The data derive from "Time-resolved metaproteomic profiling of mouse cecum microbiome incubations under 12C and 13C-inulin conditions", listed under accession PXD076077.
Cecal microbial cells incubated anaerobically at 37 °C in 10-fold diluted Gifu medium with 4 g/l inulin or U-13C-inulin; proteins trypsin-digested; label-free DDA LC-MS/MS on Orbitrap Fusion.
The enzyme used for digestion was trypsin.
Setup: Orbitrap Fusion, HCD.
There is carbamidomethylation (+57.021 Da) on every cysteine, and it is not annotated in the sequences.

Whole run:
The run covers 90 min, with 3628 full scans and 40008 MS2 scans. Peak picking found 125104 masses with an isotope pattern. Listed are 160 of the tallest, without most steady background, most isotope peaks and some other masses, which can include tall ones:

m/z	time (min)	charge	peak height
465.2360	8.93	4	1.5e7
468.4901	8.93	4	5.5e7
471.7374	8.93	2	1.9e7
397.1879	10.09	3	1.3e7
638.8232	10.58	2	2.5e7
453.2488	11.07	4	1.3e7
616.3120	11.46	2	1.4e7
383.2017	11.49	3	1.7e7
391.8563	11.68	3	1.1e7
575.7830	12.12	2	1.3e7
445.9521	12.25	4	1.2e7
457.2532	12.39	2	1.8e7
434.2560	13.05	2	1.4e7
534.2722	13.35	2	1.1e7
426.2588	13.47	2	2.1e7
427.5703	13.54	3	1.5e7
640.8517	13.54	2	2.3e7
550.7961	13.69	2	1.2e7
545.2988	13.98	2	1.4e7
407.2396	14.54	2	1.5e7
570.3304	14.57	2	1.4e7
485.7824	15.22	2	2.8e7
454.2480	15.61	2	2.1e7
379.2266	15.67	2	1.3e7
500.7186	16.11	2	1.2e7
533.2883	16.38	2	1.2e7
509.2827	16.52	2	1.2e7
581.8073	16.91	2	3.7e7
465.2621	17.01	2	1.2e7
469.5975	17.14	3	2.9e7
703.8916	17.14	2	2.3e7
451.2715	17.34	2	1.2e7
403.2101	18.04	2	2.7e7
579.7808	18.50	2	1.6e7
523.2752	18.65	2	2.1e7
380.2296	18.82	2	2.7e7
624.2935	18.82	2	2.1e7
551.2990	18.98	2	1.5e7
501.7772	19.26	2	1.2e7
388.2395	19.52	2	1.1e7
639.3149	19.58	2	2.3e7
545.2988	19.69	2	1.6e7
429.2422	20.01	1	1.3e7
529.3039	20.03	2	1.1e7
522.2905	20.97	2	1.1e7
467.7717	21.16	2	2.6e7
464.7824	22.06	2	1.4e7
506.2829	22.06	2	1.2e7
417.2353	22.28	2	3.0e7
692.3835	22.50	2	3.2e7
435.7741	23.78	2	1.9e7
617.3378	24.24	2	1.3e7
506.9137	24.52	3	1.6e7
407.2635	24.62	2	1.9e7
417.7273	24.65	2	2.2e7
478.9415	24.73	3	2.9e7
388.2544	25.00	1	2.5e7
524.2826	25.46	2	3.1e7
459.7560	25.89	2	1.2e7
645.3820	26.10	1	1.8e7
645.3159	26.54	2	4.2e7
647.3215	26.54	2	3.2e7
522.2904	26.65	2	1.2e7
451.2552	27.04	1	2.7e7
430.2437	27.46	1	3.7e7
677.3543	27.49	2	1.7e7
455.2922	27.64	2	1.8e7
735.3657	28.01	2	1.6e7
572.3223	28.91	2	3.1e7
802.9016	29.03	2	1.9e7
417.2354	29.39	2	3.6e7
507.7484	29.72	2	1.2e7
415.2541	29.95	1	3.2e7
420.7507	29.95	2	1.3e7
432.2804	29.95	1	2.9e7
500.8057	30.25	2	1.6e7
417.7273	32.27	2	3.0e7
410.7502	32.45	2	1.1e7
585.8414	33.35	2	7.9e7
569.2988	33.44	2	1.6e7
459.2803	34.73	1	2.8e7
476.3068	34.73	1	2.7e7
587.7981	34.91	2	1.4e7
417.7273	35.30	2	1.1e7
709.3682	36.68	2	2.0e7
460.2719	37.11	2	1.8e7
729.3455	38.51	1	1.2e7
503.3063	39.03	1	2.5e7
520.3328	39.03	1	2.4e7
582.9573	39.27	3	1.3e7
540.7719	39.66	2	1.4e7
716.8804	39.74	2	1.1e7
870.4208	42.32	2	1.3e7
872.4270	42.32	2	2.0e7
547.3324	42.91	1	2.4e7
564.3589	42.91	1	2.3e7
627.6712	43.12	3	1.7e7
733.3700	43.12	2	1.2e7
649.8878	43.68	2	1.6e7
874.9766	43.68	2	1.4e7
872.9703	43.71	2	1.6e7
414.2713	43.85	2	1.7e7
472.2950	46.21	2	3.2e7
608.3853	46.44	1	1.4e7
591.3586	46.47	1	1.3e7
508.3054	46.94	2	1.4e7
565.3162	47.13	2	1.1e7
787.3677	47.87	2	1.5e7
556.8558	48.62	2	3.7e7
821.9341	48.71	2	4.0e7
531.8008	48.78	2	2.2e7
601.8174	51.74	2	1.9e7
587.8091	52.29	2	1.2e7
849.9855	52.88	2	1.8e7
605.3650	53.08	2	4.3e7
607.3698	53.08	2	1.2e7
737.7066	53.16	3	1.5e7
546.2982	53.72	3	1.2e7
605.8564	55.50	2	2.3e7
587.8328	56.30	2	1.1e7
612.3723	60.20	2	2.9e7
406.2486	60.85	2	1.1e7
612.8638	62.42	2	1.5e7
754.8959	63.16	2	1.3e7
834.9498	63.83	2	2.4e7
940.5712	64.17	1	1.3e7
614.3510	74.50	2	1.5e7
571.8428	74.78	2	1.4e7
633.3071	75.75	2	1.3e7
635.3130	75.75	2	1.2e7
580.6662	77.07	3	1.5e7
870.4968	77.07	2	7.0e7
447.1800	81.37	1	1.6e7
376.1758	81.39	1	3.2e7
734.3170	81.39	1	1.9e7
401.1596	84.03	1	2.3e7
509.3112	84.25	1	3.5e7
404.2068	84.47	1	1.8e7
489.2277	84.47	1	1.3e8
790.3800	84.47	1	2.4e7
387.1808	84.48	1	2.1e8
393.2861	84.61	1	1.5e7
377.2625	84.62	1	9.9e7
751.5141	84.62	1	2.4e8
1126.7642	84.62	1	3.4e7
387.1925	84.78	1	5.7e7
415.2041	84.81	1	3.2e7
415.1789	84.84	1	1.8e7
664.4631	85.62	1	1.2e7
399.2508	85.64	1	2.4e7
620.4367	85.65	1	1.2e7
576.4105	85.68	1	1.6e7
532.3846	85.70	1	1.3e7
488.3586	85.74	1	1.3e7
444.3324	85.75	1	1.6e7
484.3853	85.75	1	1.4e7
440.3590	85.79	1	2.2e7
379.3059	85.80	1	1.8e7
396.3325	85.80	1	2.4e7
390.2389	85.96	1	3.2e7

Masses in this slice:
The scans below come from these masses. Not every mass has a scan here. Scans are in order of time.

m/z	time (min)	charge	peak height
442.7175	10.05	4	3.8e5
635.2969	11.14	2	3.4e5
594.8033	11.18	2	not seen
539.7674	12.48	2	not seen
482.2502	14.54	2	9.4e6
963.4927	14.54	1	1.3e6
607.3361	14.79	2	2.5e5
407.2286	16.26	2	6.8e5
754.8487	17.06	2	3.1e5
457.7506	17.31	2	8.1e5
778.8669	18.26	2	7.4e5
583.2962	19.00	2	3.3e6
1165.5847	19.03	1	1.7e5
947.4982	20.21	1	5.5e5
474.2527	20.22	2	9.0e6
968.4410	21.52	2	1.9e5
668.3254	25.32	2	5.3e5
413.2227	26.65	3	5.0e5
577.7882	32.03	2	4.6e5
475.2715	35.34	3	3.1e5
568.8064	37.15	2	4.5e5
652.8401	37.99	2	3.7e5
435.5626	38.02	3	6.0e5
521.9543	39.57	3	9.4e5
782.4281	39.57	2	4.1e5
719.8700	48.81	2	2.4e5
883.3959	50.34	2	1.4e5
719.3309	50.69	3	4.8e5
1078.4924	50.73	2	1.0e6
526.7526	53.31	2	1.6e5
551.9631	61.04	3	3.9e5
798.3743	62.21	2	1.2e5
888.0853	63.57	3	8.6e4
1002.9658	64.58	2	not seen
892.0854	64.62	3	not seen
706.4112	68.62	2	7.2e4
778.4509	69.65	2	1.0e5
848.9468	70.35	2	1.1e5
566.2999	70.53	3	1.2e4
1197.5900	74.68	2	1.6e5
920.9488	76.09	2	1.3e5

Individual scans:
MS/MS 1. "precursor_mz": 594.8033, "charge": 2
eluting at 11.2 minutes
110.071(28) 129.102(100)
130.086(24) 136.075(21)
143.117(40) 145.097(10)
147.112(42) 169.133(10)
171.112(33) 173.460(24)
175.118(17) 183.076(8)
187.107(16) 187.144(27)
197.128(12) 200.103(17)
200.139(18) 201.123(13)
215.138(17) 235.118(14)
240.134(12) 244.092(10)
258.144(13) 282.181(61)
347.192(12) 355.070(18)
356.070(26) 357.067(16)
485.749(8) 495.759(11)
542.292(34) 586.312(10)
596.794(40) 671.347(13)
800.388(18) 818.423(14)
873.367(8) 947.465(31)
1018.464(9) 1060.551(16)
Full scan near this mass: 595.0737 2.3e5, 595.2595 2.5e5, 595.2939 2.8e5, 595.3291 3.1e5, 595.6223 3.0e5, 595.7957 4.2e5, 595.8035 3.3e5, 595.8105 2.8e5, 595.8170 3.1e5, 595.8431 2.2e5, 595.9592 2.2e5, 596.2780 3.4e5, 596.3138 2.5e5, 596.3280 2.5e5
Assignment: not identified

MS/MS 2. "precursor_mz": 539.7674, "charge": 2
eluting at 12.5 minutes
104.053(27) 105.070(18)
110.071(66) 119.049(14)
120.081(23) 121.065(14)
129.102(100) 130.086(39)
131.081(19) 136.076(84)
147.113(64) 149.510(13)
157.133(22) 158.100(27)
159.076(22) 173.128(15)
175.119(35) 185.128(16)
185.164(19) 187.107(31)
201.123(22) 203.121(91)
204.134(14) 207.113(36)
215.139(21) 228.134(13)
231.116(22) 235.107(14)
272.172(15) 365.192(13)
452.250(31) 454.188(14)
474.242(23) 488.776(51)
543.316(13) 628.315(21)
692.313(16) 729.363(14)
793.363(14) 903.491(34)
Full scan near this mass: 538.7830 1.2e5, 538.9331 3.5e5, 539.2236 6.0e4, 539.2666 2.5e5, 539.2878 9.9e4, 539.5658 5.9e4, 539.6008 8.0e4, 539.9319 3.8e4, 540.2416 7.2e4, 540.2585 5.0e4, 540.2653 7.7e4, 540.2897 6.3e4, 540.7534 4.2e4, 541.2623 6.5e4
Assignment: no confident match

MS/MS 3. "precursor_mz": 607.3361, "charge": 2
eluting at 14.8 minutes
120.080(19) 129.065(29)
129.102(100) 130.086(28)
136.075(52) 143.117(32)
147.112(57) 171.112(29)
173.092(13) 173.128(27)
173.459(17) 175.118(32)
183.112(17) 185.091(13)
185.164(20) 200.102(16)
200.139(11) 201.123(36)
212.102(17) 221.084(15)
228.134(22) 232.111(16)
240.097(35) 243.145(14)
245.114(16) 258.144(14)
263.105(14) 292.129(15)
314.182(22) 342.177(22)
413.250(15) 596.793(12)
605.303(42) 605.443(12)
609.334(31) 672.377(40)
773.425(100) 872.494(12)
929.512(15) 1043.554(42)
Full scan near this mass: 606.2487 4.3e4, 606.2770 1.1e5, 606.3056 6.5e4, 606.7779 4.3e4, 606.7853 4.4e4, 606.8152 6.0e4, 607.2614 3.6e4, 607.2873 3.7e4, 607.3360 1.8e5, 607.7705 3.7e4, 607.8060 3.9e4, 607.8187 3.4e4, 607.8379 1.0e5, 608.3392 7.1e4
Assignment: VAGGGVTGQAGAIR
Confidence: 99%
Alternative assignments: nothing close
Peaks accounted for: 175.118 y1; 672.377 y7; 773.425 y8; 872.494 y9; 929.512 y10; 1043.554 y12; 171.112 b2; 228.134 b3; 342.177 b5; 143.117 a2; 200.139 a3; 314.182 a5; 200.102 int(AGA); 258.144 int(GVT)

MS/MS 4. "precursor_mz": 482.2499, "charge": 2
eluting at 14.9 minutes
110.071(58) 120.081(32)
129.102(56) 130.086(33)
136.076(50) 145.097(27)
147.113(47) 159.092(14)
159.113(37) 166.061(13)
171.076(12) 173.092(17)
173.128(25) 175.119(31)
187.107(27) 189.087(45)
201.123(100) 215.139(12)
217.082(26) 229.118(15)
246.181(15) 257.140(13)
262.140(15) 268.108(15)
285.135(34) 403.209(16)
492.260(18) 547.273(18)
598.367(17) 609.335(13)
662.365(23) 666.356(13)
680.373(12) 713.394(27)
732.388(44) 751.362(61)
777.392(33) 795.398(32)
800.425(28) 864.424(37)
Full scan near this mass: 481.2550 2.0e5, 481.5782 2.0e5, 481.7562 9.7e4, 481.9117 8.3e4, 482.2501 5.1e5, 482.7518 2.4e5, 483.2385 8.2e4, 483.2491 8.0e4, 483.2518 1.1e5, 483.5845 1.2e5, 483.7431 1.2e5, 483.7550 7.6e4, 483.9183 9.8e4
Assignment: VSDGLM[Oxidation]VAR
Confidence: 99%
Alternative assignments: nothing close
Peaks accounted for: 175.119 y1; 492.260 y4; 662.365 y6; 777.392 y7; 864.424 y8; 187.107 b2; 598.367 y6-64; 713.394 y7-64; 800.425 y8-64; 159.113 a2

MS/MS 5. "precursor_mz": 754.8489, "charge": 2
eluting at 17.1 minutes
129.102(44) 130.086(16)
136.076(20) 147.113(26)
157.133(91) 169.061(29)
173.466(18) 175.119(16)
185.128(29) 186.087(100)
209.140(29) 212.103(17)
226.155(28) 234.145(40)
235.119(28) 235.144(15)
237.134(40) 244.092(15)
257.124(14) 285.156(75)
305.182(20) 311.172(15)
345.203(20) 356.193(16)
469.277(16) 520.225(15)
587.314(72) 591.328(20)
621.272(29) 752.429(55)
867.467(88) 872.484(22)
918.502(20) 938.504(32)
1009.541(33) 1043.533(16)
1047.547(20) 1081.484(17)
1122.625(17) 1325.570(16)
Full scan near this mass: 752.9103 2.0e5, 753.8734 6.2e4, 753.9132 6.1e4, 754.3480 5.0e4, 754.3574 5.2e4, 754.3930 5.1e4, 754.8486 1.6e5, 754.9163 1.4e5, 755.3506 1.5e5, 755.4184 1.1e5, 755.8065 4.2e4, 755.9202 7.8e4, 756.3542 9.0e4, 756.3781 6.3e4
Assignment: NAAIDSSNLTDEEK at M+2
Confidence: 70%
Alternative assignments: NAAIDSSN[Deamidated]LTDEEK at M+1, probability 5%
Either deamidation, or the instrument picked a heavier isotope.
Fragments explained for the leading candidate: 147.113 y1; 520.225 y4; 621.272 y5; 186.087 b2; 257.124 b3; 129.102 y1-18; 130.086 y1-17; 169.061 b2-17

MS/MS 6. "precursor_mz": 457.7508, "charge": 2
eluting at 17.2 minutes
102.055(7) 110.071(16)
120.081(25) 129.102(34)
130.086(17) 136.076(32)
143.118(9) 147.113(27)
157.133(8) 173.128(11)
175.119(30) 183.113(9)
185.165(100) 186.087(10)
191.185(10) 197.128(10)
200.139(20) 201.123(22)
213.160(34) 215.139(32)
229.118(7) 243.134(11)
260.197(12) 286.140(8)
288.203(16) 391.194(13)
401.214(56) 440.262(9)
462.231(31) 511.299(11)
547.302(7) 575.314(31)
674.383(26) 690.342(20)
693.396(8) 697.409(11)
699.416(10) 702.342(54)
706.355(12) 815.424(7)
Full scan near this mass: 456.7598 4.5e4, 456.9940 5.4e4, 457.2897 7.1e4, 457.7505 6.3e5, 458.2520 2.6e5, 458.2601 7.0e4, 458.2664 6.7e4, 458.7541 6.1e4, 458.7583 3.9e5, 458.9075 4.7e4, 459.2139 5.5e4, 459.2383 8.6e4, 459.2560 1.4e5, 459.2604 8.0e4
Assignment: VLSVDPER
Confidence: 98%
Alternative assignments: nothing close
Peaks accounted for: 175.119 y1; 401.214 y3; 702.342 y6; 815.424 y7; 213.160 b2; 185.165 a2; 102.055 Imm-E

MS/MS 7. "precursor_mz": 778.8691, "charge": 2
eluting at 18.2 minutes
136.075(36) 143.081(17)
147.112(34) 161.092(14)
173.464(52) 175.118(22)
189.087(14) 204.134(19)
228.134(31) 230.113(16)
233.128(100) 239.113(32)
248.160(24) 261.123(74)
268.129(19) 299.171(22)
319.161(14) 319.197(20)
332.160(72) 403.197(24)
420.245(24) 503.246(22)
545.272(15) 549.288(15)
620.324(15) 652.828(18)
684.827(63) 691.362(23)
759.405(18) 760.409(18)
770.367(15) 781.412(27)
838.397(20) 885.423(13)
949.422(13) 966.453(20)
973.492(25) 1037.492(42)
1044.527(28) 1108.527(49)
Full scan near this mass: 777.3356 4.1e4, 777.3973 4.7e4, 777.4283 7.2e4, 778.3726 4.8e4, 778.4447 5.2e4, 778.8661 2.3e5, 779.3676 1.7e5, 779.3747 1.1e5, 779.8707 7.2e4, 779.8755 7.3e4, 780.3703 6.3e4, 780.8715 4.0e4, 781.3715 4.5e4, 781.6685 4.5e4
Assignment: STPYAAQM[Oxidation]AAETATK
Confidence: 99%
Alternative assignments: nothing close
Peaks accounted for: 147.112 y1; 248.160 y2; 319.197 y3; 420.245 y4; 549.288 y5; 620.324 y6; 691.362 y7; 838.397 y8; 966.453 y9; 1037.492 y10; 1108.527 y11; 684.827 y13^2; 189.087 b2; 949.422 y9-17; 973.492 y10-64; 1044.527 y11-64; 652.828 y13-64^2; 268.129 b3-18; 161.092 a2; 143.081 int(AA); 233.128 int(PY-28); 261.123 int(PY); 332.160 int(PYA); 403.197 int(PYAA); 136.075 Imm-Y

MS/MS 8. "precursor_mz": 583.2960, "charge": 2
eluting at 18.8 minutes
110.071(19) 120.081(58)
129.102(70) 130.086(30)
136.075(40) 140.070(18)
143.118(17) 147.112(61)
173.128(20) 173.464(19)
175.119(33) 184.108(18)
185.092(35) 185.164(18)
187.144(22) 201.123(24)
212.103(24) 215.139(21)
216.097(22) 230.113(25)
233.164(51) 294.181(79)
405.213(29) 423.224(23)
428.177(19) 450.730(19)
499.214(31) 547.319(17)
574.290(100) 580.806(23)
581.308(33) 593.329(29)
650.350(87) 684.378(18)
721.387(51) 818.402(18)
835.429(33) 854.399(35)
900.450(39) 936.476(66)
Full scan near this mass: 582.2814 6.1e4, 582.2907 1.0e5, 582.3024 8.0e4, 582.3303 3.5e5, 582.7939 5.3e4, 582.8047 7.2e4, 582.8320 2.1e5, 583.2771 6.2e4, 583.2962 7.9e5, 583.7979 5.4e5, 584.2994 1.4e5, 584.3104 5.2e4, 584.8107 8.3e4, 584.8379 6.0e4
Assignment: QTTNAGGIEFK
Confidence: 99%
Alternative assignments: nothing close
Peaks accounted for: 147.112 y1; 294.181 y2; 423.224 y3; 593.329 y5; 650.350 y6; 721.387 y7; 835.429 y8; 936.476 y9; 230.113 b2; 129.102 y1-18; 130.086 y1-17; 405.213 y3-18; 818.402 y8-17; 212.103 b2-18; 428.177 b4-17; 499.214 b5-17; 854.399 b9-18; 574.290 precursor-18^2; 216.097 int(TN); 120.081 Imm-F

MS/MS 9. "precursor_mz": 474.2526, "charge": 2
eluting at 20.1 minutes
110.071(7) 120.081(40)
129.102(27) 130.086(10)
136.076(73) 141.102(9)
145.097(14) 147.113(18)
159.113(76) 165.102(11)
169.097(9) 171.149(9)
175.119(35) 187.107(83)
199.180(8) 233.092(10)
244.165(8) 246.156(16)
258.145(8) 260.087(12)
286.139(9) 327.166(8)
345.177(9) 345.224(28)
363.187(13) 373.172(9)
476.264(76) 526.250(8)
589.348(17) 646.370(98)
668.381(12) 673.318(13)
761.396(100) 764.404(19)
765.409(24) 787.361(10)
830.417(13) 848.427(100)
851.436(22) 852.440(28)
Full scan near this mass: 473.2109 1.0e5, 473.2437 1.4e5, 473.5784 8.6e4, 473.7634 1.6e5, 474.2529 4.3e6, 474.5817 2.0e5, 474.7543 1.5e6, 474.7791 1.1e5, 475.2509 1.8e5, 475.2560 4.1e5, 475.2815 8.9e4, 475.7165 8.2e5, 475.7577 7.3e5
Compared with scan 4, the neutral mass is about 15.99 Da lighter. Shared peaks include that scan's b2 and y1. Shifted by that mass: that scan's y4 to 476.264, y6 to 646.370, y7 to 761.396, y8 to 848.427.
Assignment: VSDGLMVAR
Confidence: 99%
Alternative assignments: nothing close
Peaks accounted for: 175.119 y1; 246.156 y2; 345.224 y3; 476.264 y4; 589.348 y5; 646.370 y6; 761.396 y7; 848.427 y8; 187.107 b2; 830.417 y8-18; 169.097 b2-18; 159.113 a2; 260.087 int(SDG); 286.139 int(DGL); 373.172 int(SDGL)

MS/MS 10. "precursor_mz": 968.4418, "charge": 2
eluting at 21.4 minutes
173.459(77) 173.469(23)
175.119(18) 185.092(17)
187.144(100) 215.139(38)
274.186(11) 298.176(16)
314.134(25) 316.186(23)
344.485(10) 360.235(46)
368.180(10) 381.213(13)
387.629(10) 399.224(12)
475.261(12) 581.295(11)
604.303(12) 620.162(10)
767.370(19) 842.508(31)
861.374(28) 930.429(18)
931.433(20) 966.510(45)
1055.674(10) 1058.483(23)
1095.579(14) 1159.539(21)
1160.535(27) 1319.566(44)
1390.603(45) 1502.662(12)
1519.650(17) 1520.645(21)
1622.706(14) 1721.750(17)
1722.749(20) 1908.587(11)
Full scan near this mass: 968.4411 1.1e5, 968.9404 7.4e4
Assignment: TITTEACTQYYEDGRK
Confidence: 99%
Alternative assignments: nothing close
Peaks accounted for: 360.235 y3; 475.261 y4; 604.303 y5; 767.370 y6; 930.429 y7; 1058.483 y8; 1159.539 y9; 1319.566 y10; 1390.603 y11; 1519.650 y12; 1721.750 y14; 861.374 y14^2; 215.139 b2; 316.186 b3; 298.176 b3-18; 399.224 b4-18; 187.144 a2; 931.433 y7 isotope; 1160.535 y9 isotope; 1520.645 y12 isotope; 1722.749 y14 isotope

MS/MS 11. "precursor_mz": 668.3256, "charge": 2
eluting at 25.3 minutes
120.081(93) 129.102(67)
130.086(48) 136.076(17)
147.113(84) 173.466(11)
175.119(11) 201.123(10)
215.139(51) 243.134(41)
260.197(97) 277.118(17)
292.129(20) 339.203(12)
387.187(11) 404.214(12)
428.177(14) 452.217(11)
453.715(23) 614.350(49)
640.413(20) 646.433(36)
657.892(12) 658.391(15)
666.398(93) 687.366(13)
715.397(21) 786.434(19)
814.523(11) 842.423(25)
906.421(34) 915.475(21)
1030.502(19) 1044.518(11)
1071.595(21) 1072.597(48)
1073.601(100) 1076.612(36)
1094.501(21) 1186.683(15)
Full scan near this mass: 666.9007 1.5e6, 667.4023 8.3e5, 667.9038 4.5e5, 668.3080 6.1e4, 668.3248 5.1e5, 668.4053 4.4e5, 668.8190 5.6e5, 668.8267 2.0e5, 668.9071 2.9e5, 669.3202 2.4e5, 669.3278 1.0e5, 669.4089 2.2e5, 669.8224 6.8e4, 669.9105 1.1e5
Assignment: SGFEEATPIQEK
Confidence: 99%
Alternative assignments: nothing close
Peaks accounted for: 147.113 y1; 404.214 y3; 614.350 y5; 715.397 y6; 786.434 y7; 915.475 y8; 1044.518 y9; 292.129 b3; 129.102 y1-18; 130.086 y1-17; 387.187 y3-17; 339.203 int(PIQ); 120.081 Imm-F

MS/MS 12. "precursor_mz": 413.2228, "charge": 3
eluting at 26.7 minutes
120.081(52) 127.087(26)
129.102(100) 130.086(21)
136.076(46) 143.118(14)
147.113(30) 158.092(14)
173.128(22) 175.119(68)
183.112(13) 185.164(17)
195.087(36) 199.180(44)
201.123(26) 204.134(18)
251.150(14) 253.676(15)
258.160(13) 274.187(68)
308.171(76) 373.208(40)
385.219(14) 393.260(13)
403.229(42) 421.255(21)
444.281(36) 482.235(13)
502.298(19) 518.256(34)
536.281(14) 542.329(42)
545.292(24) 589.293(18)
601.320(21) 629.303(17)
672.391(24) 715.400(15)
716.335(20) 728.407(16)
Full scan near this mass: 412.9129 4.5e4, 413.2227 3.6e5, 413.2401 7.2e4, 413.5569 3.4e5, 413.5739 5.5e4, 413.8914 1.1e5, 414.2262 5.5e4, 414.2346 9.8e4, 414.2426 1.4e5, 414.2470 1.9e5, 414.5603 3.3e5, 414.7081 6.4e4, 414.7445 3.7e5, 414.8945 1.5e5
Assignment: LGHILDADEVR
Confidence: 99%
Alternative assignments: nothing close
Peaks accounted for: 175.119 y1; 274.187 y2; 403.229 y3; 518.256 y4; 589.293 y5; 308.171 b3; 421.255 b4; 158.092 y1-17; 385.219 y3-18; 143.118 a2; 393.260 a4

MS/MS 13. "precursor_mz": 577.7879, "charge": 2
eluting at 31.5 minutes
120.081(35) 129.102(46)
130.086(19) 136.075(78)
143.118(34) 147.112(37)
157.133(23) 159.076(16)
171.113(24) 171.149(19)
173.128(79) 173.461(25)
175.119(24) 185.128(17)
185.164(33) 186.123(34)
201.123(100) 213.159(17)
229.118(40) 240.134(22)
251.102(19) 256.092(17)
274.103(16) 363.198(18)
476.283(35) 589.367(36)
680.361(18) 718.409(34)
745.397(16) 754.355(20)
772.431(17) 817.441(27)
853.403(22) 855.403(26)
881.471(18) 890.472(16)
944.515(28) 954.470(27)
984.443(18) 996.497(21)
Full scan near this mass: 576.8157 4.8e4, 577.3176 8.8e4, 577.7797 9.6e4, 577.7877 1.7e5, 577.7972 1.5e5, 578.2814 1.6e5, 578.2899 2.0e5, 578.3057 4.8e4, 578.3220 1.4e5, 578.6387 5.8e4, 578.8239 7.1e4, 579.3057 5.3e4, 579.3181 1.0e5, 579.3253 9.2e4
Assignment: ASDYEILTSR
Confidence: 99%
Alternative assignments: nothing close
Peaks accounted for: 175.119 y1; 363.198 y3; 476.283 y4; 589.367 y5; 718.409 y6; 881.471 y7; 996.497 y8; 159.076 b2; 274.103 b3; 256.092 b3-18; 136.075 Imm-Y

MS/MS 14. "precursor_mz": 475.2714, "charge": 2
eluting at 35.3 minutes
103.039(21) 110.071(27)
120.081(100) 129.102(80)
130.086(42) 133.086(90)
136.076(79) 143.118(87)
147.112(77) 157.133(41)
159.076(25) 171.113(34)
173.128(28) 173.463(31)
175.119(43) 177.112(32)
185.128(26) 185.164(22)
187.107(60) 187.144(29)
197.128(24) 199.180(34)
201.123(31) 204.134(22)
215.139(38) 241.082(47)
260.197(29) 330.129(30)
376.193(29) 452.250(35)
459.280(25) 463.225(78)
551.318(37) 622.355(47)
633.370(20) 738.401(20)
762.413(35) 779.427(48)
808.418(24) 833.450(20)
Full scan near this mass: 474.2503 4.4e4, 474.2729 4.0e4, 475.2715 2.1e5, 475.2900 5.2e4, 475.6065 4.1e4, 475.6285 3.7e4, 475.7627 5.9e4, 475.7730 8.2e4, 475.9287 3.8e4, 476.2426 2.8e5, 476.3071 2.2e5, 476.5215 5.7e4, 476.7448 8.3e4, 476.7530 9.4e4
Assignment: LAETFPLR at M+3
Confidence: 65%
Alternative assignments: AVGLEYLGK, probability 5%
Different peptides fit this precursor.
Fragments explained for the leading candidate: 175.119 y1; 633.370 y5; 762.413 y6; 833.450 y7; 185.128 b2; 157.133 a2; 120.081 Imm-F

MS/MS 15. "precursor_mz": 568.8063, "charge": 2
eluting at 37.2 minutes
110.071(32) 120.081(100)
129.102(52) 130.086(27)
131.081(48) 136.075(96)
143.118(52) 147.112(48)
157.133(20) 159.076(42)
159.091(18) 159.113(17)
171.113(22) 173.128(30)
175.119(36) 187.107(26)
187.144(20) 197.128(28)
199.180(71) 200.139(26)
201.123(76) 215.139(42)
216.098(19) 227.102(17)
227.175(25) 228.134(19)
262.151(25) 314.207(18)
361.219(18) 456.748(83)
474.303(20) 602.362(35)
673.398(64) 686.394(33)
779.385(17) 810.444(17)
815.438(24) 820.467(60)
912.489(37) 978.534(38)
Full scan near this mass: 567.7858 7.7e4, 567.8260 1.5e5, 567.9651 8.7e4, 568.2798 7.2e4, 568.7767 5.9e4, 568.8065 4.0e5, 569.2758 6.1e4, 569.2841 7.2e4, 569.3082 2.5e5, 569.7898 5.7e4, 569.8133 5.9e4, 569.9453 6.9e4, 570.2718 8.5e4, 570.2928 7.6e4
Assignment: SAGTFAQLVSR
Confidence: 99%
Alternative assignments: nothing close
Peaks accounted for: 175.119 y1; 262.151 y2; 361.219 y3; 474.303 y4; 602.362 y5; 673.398 y6; 820.467 y7; 978.534 y9; 159.076 b2; 216.098 b3; 131.081 a2; 120.081 Imm-F

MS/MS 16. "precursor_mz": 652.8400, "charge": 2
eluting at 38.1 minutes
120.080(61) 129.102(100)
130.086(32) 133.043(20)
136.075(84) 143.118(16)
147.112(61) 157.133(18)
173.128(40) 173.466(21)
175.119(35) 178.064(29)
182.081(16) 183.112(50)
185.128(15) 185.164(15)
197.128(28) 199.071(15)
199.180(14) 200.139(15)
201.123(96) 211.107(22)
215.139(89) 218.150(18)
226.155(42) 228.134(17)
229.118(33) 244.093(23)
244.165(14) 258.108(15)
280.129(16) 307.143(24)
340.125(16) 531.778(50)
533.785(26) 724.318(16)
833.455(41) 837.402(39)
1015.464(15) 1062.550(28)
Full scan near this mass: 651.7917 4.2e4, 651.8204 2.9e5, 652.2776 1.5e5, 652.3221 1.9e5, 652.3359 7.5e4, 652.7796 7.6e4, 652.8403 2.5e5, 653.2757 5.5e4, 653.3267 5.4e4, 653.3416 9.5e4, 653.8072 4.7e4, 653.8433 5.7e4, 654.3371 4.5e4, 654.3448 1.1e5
Assignment: ELPKLDDEFAK
Confidence: 99%
Alternative assignments: nothing close
Peaks accounted for: 147.112 y1; 218.150 y2; 724.318 y6; 837.402 y7; 1062.550 y9; 531.778 y9^2; 129.102 y1-18; 130.086 y1-17; 200.139 y2-18; 201.123 y2-17; 215.139 a2; 120.080 Imm-F

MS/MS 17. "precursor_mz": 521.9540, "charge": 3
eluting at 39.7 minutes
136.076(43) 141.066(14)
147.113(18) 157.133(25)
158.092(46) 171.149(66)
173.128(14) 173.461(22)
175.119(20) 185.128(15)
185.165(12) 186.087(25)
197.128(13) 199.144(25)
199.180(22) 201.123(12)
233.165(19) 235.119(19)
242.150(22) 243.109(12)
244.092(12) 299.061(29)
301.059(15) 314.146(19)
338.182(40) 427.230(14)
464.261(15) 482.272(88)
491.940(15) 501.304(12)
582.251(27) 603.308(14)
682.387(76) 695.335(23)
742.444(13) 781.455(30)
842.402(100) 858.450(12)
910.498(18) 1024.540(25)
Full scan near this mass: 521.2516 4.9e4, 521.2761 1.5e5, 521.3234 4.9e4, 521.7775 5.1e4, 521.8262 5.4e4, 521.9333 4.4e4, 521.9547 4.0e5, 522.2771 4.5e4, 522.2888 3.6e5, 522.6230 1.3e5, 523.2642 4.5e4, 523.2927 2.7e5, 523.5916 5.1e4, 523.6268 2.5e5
Assignment: NAGAIINEVSLPHTK
Confidence: 99%
Alternative assignments: nothing close
Peaks accounted for: 147.113 y1; 482.272 y4; 682.387 y6; 781.455 y7; 910.498 y8; 1024.540 y9; 186.087 b2; 243.109 b3; 314.146 b4; 427.230 b5; 464.261 y4-18; 158.092 a2; 242.150 int(GAI)

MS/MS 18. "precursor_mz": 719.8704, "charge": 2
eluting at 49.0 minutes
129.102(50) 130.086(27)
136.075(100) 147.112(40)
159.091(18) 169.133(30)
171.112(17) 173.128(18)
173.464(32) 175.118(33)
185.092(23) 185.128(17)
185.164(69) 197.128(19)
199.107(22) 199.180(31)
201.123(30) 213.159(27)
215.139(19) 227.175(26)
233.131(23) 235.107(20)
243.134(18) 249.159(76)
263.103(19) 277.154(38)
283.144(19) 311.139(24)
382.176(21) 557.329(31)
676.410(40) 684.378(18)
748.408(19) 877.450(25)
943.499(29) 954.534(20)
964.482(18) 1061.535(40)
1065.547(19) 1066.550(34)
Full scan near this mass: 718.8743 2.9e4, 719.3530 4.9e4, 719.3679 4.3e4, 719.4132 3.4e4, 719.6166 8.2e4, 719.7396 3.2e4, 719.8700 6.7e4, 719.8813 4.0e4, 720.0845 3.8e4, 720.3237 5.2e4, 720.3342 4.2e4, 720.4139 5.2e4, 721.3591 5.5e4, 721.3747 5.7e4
Assignment: LYTPSEAAANFVR
Confidence: 99%
Alternative assignments: nothing close
Peaks accounted for: 175.118 y1; 748.408 y7; 877.450 y8; 964.482 y9; 1061.535 y10; 277.154 b2; 249.159 a2; 136.075 Imm-Y

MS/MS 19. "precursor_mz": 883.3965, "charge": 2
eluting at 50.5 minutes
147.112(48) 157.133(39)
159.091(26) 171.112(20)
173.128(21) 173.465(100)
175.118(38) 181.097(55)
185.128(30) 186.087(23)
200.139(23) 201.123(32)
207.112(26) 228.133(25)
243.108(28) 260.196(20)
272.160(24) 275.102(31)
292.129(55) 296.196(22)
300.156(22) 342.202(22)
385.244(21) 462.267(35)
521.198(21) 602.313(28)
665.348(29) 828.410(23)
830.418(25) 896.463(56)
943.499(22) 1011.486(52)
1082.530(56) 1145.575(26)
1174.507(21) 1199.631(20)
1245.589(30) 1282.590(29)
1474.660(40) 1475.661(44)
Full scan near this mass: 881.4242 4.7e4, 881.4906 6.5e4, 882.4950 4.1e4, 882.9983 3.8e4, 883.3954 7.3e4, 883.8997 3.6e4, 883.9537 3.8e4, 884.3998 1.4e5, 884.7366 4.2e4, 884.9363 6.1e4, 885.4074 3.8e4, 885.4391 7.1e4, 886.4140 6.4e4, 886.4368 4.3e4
Assignment: GQGM[Oxidation]TTDDIYFEELK at M+3
Confidence: 55%
Alternative assignments: nothing close
Peaks accounted for: 147.112 y1; 260.196 y2; 665.348 y5; 828.410 y6; 186.087 b2; 243.108 b3

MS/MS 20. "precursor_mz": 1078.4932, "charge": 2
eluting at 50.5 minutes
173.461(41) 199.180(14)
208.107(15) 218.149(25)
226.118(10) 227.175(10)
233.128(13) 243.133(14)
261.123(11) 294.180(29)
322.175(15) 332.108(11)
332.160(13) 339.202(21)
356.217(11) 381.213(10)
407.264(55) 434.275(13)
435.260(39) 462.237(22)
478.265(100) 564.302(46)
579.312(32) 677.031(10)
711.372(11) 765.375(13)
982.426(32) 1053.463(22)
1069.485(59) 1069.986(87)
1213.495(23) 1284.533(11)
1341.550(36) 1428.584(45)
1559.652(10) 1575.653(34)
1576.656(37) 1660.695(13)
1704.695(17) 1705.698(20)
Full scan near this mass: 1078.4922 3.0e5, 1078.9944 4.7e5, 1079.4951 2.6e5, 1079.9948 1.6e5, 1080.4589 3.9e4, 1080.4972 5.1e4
Assignment: QPLLEFSGACAGCGETPYAK
Confidence: 99%
Alternative assignments: nothing close
Peaks accounted for: 218.149 y2; 381.213 y3; 478.265 y4; 579.312 y5; 765.375 y7; 982.426 y9; 1053.463 y10; 1213.495 y11; 1284.533 y12; 1341.550 y13; 1428.584 y14; 1575.653 y15; 1704.695 y16; 226.118 b2; 339.202 b3; 208.107 b2-18; 322.175 b3-17; 434.275 b4-18; 435.260 b4-17; 564.302 b5-17; 711.372 b6-17; 1559.652 b15-18; 1660.695 b16-18; 1069.485 precursor-18^2; 1069.986 precursor-17^2; 199.180 int(LL-28); 227.175 int(LL); 233.128 int(PY-28); 243.133 int(LE); 261.123 int(PY); 332.160 int(PYA); 356.217 int(LLE); 1576.656 y15 isotope; 1705.698 y16 isotope

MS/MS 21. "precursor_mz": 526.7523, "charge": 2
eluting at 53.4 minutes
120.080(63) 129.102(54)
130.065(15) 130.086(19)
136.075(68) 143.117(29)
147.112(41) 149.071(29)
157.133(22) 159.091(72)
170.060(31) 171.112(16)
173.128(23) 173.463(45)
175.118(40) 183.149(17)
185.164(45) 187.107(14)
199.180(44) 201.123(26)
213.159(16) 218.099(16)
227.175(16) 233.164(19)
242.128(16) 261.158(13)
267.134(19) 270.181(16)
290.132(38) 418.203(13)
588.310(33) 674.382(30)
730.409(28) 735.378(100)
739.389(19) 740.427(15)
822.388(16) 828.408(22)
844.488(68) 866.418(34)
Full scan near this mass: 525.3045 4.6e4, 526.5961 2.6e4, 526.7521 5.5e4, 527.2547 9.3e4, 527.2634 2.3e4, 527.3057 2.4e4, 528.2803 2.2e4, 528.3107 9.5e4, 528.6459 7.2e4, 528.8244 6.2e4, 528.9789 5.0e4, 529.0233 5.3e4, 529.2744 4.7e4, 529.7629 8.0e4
Assignment: WMFGLNER
Confidence: 99%
Alternative assignments: nothing close
Peaks accounted for: 175.118 y1; 418.203 y3; 588.310 y5; 735.378 y6; 866.418 y7; 290.132 a2; 120.080 Imm-F; 159.091 Imm-W

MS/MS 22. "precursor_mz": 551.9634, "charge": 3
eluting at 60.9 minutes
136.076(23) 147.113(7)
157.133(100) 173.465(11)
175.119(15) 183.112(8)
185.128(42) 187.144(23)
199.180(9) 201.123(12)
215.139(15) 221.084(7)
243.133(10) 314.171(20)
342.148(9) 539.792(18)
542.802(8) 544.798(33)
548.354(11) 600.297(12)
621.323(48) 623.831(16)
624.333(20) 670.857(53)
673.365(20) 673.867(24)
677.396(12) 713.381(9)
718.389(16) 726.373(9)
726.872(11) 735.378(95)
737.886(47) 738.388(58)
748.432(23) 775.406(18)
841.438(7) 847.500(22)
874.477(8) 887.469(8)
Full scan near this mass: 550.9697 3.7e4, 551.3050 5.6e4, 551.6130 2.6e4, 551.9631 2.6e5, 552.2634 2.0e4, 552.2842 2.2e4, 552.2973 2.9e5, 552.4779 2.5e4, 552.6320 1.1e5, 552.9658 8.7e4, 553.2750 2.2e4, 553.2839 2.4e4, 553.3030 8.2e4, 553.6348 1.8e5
Assignment: ALEVYFRPEFLNR
Confidence: 99%
Alternative assignments: nothing close
Peaks accounted for: 175.119 y1; 775.406 y6; 539.792 y8^2; 621.323 y9^2; 670.857 y10^2; 735.378 y11^2; 185.128 b2; 314.171 b3; 726.373 y11-18^2; 726.872 y11-17^2; 157.133 a2; 215.139 int(LE-28); 243.133 int(LE); 136.076 Imm-Y

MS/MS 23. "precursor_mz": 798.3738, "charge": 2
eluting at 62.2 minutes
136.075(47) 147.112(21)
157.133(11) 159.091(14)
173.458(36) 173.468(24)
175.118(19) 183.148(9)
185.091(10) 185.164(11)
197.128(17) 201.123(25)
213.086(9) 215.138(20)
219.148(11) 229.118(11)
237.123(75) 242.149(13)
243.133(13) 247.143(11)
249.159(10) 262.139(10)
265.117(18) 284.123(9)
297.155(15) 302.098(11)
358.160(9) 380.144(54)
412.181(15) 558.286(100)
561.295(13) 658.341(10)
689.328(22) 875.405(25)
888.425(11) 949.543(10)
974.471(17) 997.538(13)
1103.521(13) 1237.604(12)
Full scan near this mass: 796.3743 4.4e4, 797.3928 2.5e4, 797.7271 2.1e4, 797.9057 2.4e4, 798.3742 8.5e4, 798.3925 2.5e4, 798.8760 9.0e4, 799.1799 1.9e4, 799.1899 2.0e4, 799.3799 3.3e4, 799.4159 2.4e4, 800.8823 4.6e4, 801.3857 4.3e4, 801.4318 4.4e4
Assignment: TYDLEVWMPAQDK
Confidence: 99%
Alternative assignments: nothing close
Peaks accounted for: 147.112 y1; 262.139 y2; 558.286 y5; 689.328 y6; 875.405 y7; 974.471 y8; 1103.521 y9; 265.117 b2; 380.144 b3; 237.123 a2; 201.123 int(DL-28); 215.138 int(LE-28); 229.118 int(DL); 243.133 int(LE); 297.155 int(PAQ); 358.160 int(DLE); 412.181 int(PAQD); 136.075 Imm-Y; 159.091 Imm-W

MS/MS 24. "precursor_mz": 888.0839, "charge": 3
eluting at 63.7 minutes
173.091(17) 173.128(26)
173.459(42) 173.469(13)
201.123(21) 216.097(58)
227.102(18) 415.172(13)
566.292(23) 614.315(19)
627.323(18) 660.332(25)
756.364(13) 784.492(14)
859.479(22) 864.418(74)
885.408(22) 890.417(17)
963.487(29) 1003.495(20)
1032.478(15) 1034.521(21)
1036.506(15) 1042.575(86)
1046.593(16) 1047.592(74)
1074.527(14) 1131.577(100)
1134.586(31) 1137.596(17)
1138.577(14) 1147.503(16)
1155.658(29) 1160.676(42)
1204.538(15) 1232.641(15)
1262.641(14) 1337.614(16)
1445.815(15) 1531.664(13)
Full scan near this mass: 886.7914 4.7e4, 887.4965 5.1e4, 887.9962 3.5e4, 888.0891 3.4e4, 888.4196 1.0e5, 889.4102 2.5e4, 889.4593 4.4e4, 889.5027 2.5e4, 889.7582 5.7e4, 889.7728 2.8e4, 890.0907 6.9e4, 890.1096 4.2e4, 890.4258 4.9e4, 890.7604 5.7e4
Assignment: YNHLVEEFDGPETPAVGFGIGEER
Confidence: 99%
Alternative assignments: nothing close
Peaks accounted for: 660.332 y6; 864.418 y8; 963.487 y9; 1034.521 y10; 1131.577 y11; 566.292 y11^2; 415.172 b3; 627.323 b5; 756.364 b6; 885.408 b7; 1032.478 b8; 1147.503 b9; 1531.664 b13

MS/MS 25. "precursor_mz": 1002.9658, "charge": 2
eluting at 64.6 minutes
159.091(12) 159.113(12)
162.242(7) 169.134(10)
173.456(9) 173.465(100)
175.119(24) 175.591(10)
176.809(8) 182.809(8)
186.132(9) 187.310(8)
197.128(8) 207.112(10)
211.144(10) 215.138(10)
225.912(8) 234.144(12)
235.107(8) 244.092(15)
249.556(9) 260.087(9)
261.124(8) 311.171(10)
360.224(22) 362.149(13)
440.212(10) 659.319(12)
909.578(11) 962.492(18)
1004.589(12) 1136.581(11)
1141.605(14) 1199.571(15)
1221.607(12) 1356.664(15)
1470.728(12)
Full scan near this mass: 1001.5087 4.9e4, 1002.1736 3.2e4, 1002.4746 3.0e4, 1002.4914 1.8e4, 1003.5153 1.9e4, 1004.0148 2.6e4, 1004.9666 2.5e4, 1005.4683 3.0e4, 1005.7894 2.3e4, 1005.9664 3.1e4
Assignment: unassigned

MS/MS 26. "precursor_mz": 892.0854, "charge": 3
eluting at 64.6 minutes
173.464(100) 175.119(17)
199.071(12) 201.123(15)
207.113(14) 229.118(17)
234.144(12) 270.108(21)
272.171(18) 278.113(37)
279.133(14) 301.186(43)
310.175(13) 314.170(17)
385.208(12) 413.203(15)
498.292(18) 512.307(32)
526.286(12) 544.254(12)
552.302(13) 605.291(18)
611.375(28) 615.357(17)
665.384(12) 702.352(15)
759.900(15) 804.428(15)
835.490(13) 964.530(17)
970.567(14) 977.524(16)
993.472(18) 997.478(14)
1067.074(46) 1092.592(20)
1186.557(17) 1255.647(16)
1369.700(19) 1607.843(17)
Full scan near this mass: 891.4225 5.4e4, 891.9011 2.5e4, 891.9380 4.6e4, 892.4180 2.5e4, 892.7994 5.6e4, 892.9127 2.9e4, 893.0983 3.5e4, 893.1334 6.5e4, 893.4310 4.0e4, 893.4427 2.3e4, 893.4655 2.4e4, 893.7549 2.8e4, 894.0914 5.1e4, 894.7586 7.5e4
Assignment: DLYNVVVGANETDYQYQNANLDR
Confidence: 60%
Alternative assignments: nothing close
Peaks accounted for: 175.119 y1; 702.352 y6; 993.472 y8; 229.118 b2; 605.291 b5; 201.123 a2

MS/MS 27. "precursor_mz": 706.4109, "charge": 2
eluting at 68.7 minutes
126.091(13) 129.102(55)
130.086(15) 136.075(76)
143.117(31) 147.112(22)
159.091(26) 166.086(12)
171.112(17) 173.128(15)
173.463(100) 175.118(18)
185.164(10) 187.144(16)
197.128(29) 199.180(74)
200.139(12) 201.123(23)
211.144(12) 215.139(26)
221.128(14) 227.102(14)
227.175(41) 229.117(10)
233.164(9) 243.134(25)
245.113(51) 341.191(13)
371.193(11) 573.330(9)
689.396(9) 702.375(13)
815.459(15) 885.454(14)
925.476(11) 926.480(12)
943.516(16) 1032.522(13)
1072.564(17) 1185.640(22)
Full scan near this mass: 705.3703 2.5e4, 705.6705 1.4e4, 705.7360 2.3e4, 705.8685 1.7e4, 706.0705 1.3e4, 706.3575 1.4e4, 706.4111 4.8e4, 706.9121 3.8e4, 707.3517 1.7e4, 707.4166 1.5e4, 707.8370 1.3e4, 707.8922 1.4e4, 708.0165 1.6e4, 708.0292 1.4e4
Assignment: LILEQIENQLAK
Confidence: 99%
Alternative assignments: nothing close
Peaks accounted for: 147.112 y1; 573.330 y5; 702.375 y6; 815.459 y7; 943.516 y8; 1072.564 y9; 1185.640 y10; 227.175 b2; 129.102 y1-18; 130.086 y1-17; 200.139 y2-18; 201.123 y2-17; 199.180 a2; 371.193 int(LEQ)

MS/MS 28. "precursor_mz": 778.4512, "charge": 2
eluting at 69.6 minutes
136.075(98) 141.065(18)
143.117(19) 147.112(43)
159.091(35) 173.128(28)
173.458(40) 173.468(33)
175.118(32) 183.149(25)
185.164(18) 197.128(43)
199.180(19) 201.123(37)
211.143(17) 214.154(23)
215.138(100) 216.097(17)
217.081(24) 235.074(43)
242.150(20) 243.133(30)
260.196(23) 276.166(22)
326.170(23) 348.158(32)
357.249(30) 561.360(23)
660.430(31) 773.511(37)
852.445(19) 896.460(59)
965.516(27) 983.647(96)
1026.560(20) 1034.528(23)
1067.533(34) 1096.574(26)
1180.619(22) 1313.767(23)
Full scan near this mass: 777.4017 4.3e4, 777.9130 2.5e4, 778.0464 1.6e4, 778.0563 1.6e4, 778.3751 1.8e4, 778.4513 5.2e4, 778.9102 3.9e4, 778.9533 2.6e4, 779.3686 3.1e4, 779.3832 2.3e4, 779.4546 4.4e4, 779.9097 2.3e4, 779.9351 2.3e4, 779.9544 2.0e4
Assignment: EITDNPIIVTSILK
Confidence: 99%
Alternative assignments: nothing close
Peaks accounted for: 147.112 y1; 260.196 y2; 561.360 y5; 660.430 y6; 773.511 y7; 983.647 y9; 1313.767 y12; 243.133 b2; 326.170 b3-18; 215.138 a2

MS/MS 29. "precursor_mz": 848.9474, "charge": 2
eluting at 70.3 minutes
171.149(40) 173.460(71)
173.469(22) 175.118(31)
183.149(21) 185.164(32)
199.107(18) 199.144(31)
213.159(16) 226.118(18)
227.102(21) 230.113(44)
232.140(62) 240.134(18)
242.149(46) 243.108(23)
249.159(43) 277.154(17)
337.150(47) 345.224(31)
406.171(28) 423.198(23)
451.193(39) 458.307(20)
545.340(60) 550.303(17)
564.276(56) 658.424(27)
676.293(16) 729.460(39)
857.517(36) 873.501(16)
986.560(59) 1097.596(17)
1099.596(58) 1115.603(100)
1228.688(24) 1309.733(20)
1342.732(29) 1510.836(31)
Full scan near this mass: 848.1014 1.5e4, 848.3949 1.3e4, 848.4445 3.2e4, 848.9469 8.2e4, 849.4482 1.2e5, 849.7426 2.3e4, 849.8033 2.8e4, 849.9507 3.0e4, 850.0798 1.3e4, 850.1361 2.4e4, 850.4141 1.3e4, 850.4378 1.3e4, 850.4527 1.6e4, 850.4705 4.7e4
Assignment: EPQNLEEQAISLIGR
Confidence: 99%
Alternative assignments: nothing close
Peaks accounted for: 175.118 y1; 232.140 y2; 345.224 y3; 458.307 y4; 545.340 y5; 658.424 y6; 729.460 y7; 857.517 y8; 986.560 y9; 1115.603 y10; 1228.688 y11; 1342.732 y12; 227.102 b2; 1097.596 y10-18; 337.150 b3-18; 451.193 b4-18; 564.276 b5-18; 199.107 a2; 226.118 int(PQ); 243.108 int(QN)

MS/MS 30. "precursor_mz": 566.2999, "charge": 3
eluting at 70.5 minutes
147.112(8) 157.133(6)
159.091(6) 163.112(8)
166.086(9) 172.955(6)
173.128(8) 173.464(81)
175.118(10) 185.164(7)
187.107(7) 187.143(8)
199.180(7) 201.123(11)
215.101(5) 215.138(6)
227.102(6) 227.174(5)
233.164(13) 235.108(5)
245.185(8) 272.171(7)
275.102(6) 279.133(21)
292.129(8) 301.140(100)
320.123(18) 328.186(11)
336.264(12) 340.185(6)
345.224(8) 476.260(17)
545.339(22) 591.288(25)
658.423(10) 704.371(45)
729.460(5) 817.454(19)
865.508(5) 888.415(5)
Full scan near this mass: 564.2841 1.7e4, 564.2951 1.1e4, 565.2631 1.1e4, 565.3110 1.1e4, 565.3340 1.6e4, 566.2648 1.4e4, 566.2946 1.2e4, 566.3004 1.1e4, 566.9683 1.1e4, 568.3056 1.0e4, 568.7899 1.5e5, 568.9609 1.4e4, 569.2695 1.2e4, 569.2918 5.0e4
The same neutral mass as scan 29, at another charge and at about the same time. The peaks in common include that scan's b2, y1, y3, y5, y6 and y7.
Assignment: EPQNLEEQAISLIGR
Confidence: 90%
Alternative assignments: nothing close
Peaks accounted for: 175.118 y1; 345.224 y3; 545.339 y5; 658.423 y6; 729.460 y7; 227.102 b2

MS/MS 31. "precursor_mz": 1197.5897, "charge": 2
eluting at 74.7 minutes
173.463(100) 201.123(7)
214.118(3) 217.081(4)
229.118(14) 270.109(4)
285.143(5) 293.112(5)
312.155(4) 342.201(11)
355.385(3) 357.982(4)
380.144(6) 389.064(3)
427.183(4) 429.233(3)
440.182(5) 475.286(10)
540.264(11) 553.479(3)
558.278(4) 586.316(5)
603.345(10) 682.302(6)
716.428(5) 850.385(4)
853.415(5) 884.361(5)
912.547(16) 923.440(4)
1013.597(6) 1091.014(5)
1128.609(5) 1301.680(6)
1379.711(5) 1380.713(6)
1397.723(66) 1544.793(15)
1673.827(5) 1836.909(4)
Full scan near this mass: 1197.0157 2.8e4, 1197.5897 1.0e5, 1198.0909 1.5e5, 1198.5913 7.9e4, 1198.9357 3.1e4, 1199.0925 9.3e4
Assignment: DLLSEYEFPGDDTPVIQGSALK
Confidence: 99%
Alternative assignments: nothing close
Peaks accounted for: 475.286 y5; 603.345 y6; 716.428 y7; 912.547 y9; 1013.597 y10; 1397.723 y14; 1544.793 y15; 1673.827 y16; 1836.909 y17; 229.118 b2; 342.201 b3; 429.233 b4; 558.278 b5; 850.385 b7; 586.316 y6-17; 1379.711 y14-18; 540.264 b5-18; 201.123 a2; 217.081 int(SE); 270.109 int(PGD); 293.112 int(EY); 380.144 int(SEY); 440.182 int(YEF); 1380.713 y14-18 isotope

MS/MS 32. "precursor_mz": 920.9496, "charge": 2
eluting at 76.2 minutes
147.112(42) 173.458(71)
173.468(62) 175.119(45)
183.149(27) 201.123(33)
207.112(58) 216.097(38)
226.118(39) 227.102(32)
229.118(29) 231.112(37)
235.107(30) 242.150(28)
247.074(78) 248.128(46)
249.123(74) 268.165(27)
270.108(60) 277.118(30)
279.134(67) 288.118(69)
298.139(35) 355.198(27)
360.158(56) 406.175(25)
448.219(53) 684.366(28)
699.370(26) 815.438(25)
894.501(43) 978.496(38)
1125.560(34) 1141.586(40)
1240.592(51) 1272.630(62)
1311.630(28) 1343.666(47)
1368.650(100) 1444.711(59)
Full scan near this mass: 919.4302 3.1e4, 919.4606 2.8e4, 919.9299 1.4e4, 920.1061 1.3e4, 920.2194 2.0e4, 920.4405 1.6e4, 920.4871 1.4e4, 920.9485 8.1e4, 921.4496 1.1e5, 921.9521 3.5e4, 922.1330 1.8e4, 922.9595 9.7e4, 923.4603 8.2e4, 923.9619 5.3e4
Assignment: MDILGADFYNAVDQIR
Confidence: 99%
Alternative assignments: nothing close
Peaks accounted for: 175.119 y1; 815.438 y7; 978.496 y8; 1125.560 y9; 1240.592 y10; 1311.630 y11; 1368.650 y12; 247.074 b2; 360.158 b3; 684.366 y6-17; 242.150 int(LGA); 448.219 int(YNAV)

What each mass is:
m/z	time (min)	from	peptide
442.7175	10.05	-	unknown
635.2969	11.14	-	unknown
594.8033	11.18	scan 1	unknown
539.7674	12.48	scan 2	unknown
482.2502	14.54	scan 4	VSDGLM[Oxidation]VAR
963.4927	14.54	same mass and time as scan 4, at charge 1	VSDGLM[Oxidation]VAR
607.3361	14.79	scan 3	VAGGGVTGQAGAIR
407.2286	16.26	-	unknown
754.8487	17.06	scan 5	NAAIDSSNLTDEEK at M+2 (uncertain)
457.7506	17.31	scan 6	VLSVDPER
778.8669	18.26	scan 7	STPYAAQM[Oxidation]AAETATK
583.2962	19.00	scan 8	QTTNAGGIEFK
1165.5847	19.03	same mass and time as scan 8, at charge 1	QTTNAGGIEFK
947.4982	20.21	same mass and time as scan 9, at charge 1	VSDGLMVAR
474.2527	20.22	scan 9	VSDGLMVAR
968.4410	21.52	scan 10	TITTEACTQYYEDGRK
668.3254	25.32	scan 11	SGFEEATPIQEK
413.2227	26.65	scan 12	LGHILDADEVR
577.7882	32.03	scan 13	ASDYEILTSR
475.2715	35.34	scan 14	LAETFPLR at M+3 (uncertain)
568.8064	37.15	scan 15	SAGTFAQLVSR
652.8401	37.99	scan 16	ELPKLDDEFAK
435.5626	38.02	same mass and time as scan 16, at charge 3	ELPKLDDEFAK
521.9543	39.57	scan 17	NAGAIINEVSLPHTK
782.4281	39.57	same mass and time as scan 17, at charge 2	NAGAIINEVSLPHTK
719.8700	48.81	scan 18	LYTPSEAAANFVR
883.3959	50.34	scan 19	GQGM[Oxidation]TTDDIYFEELK at M+3 (uncertain)
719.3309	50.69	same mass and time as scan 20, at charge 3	QPLLEFSGACAGCGETPYAK
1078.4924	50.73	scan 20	QPLLEFSGACAGCGETPYAK
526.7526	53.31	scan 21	WMFGLNER
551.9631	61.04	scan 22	ALEVYFRPEFLNR
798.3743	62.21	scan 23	TYDLEVWMPAQDK
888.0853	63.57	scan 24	YNHLVEEFDGPETPAVGFGIGEER
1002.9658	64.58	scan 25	unknown
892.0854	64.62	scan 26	DLYNVVVGANETDYQYQNANLDR (uncertain)
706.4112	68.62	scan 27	LILEQIENQLAK
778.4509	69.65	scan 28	EITDNPIIVTSILK
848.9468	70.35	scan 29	EPQNLEEQAISLIGR
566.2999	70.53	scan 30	EPQNLEEQAISLIGR
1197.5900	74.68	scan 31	DLLSEYEFPGDDTPVIQGSALK
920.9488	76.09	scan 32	MDILGADFYNAVDQIR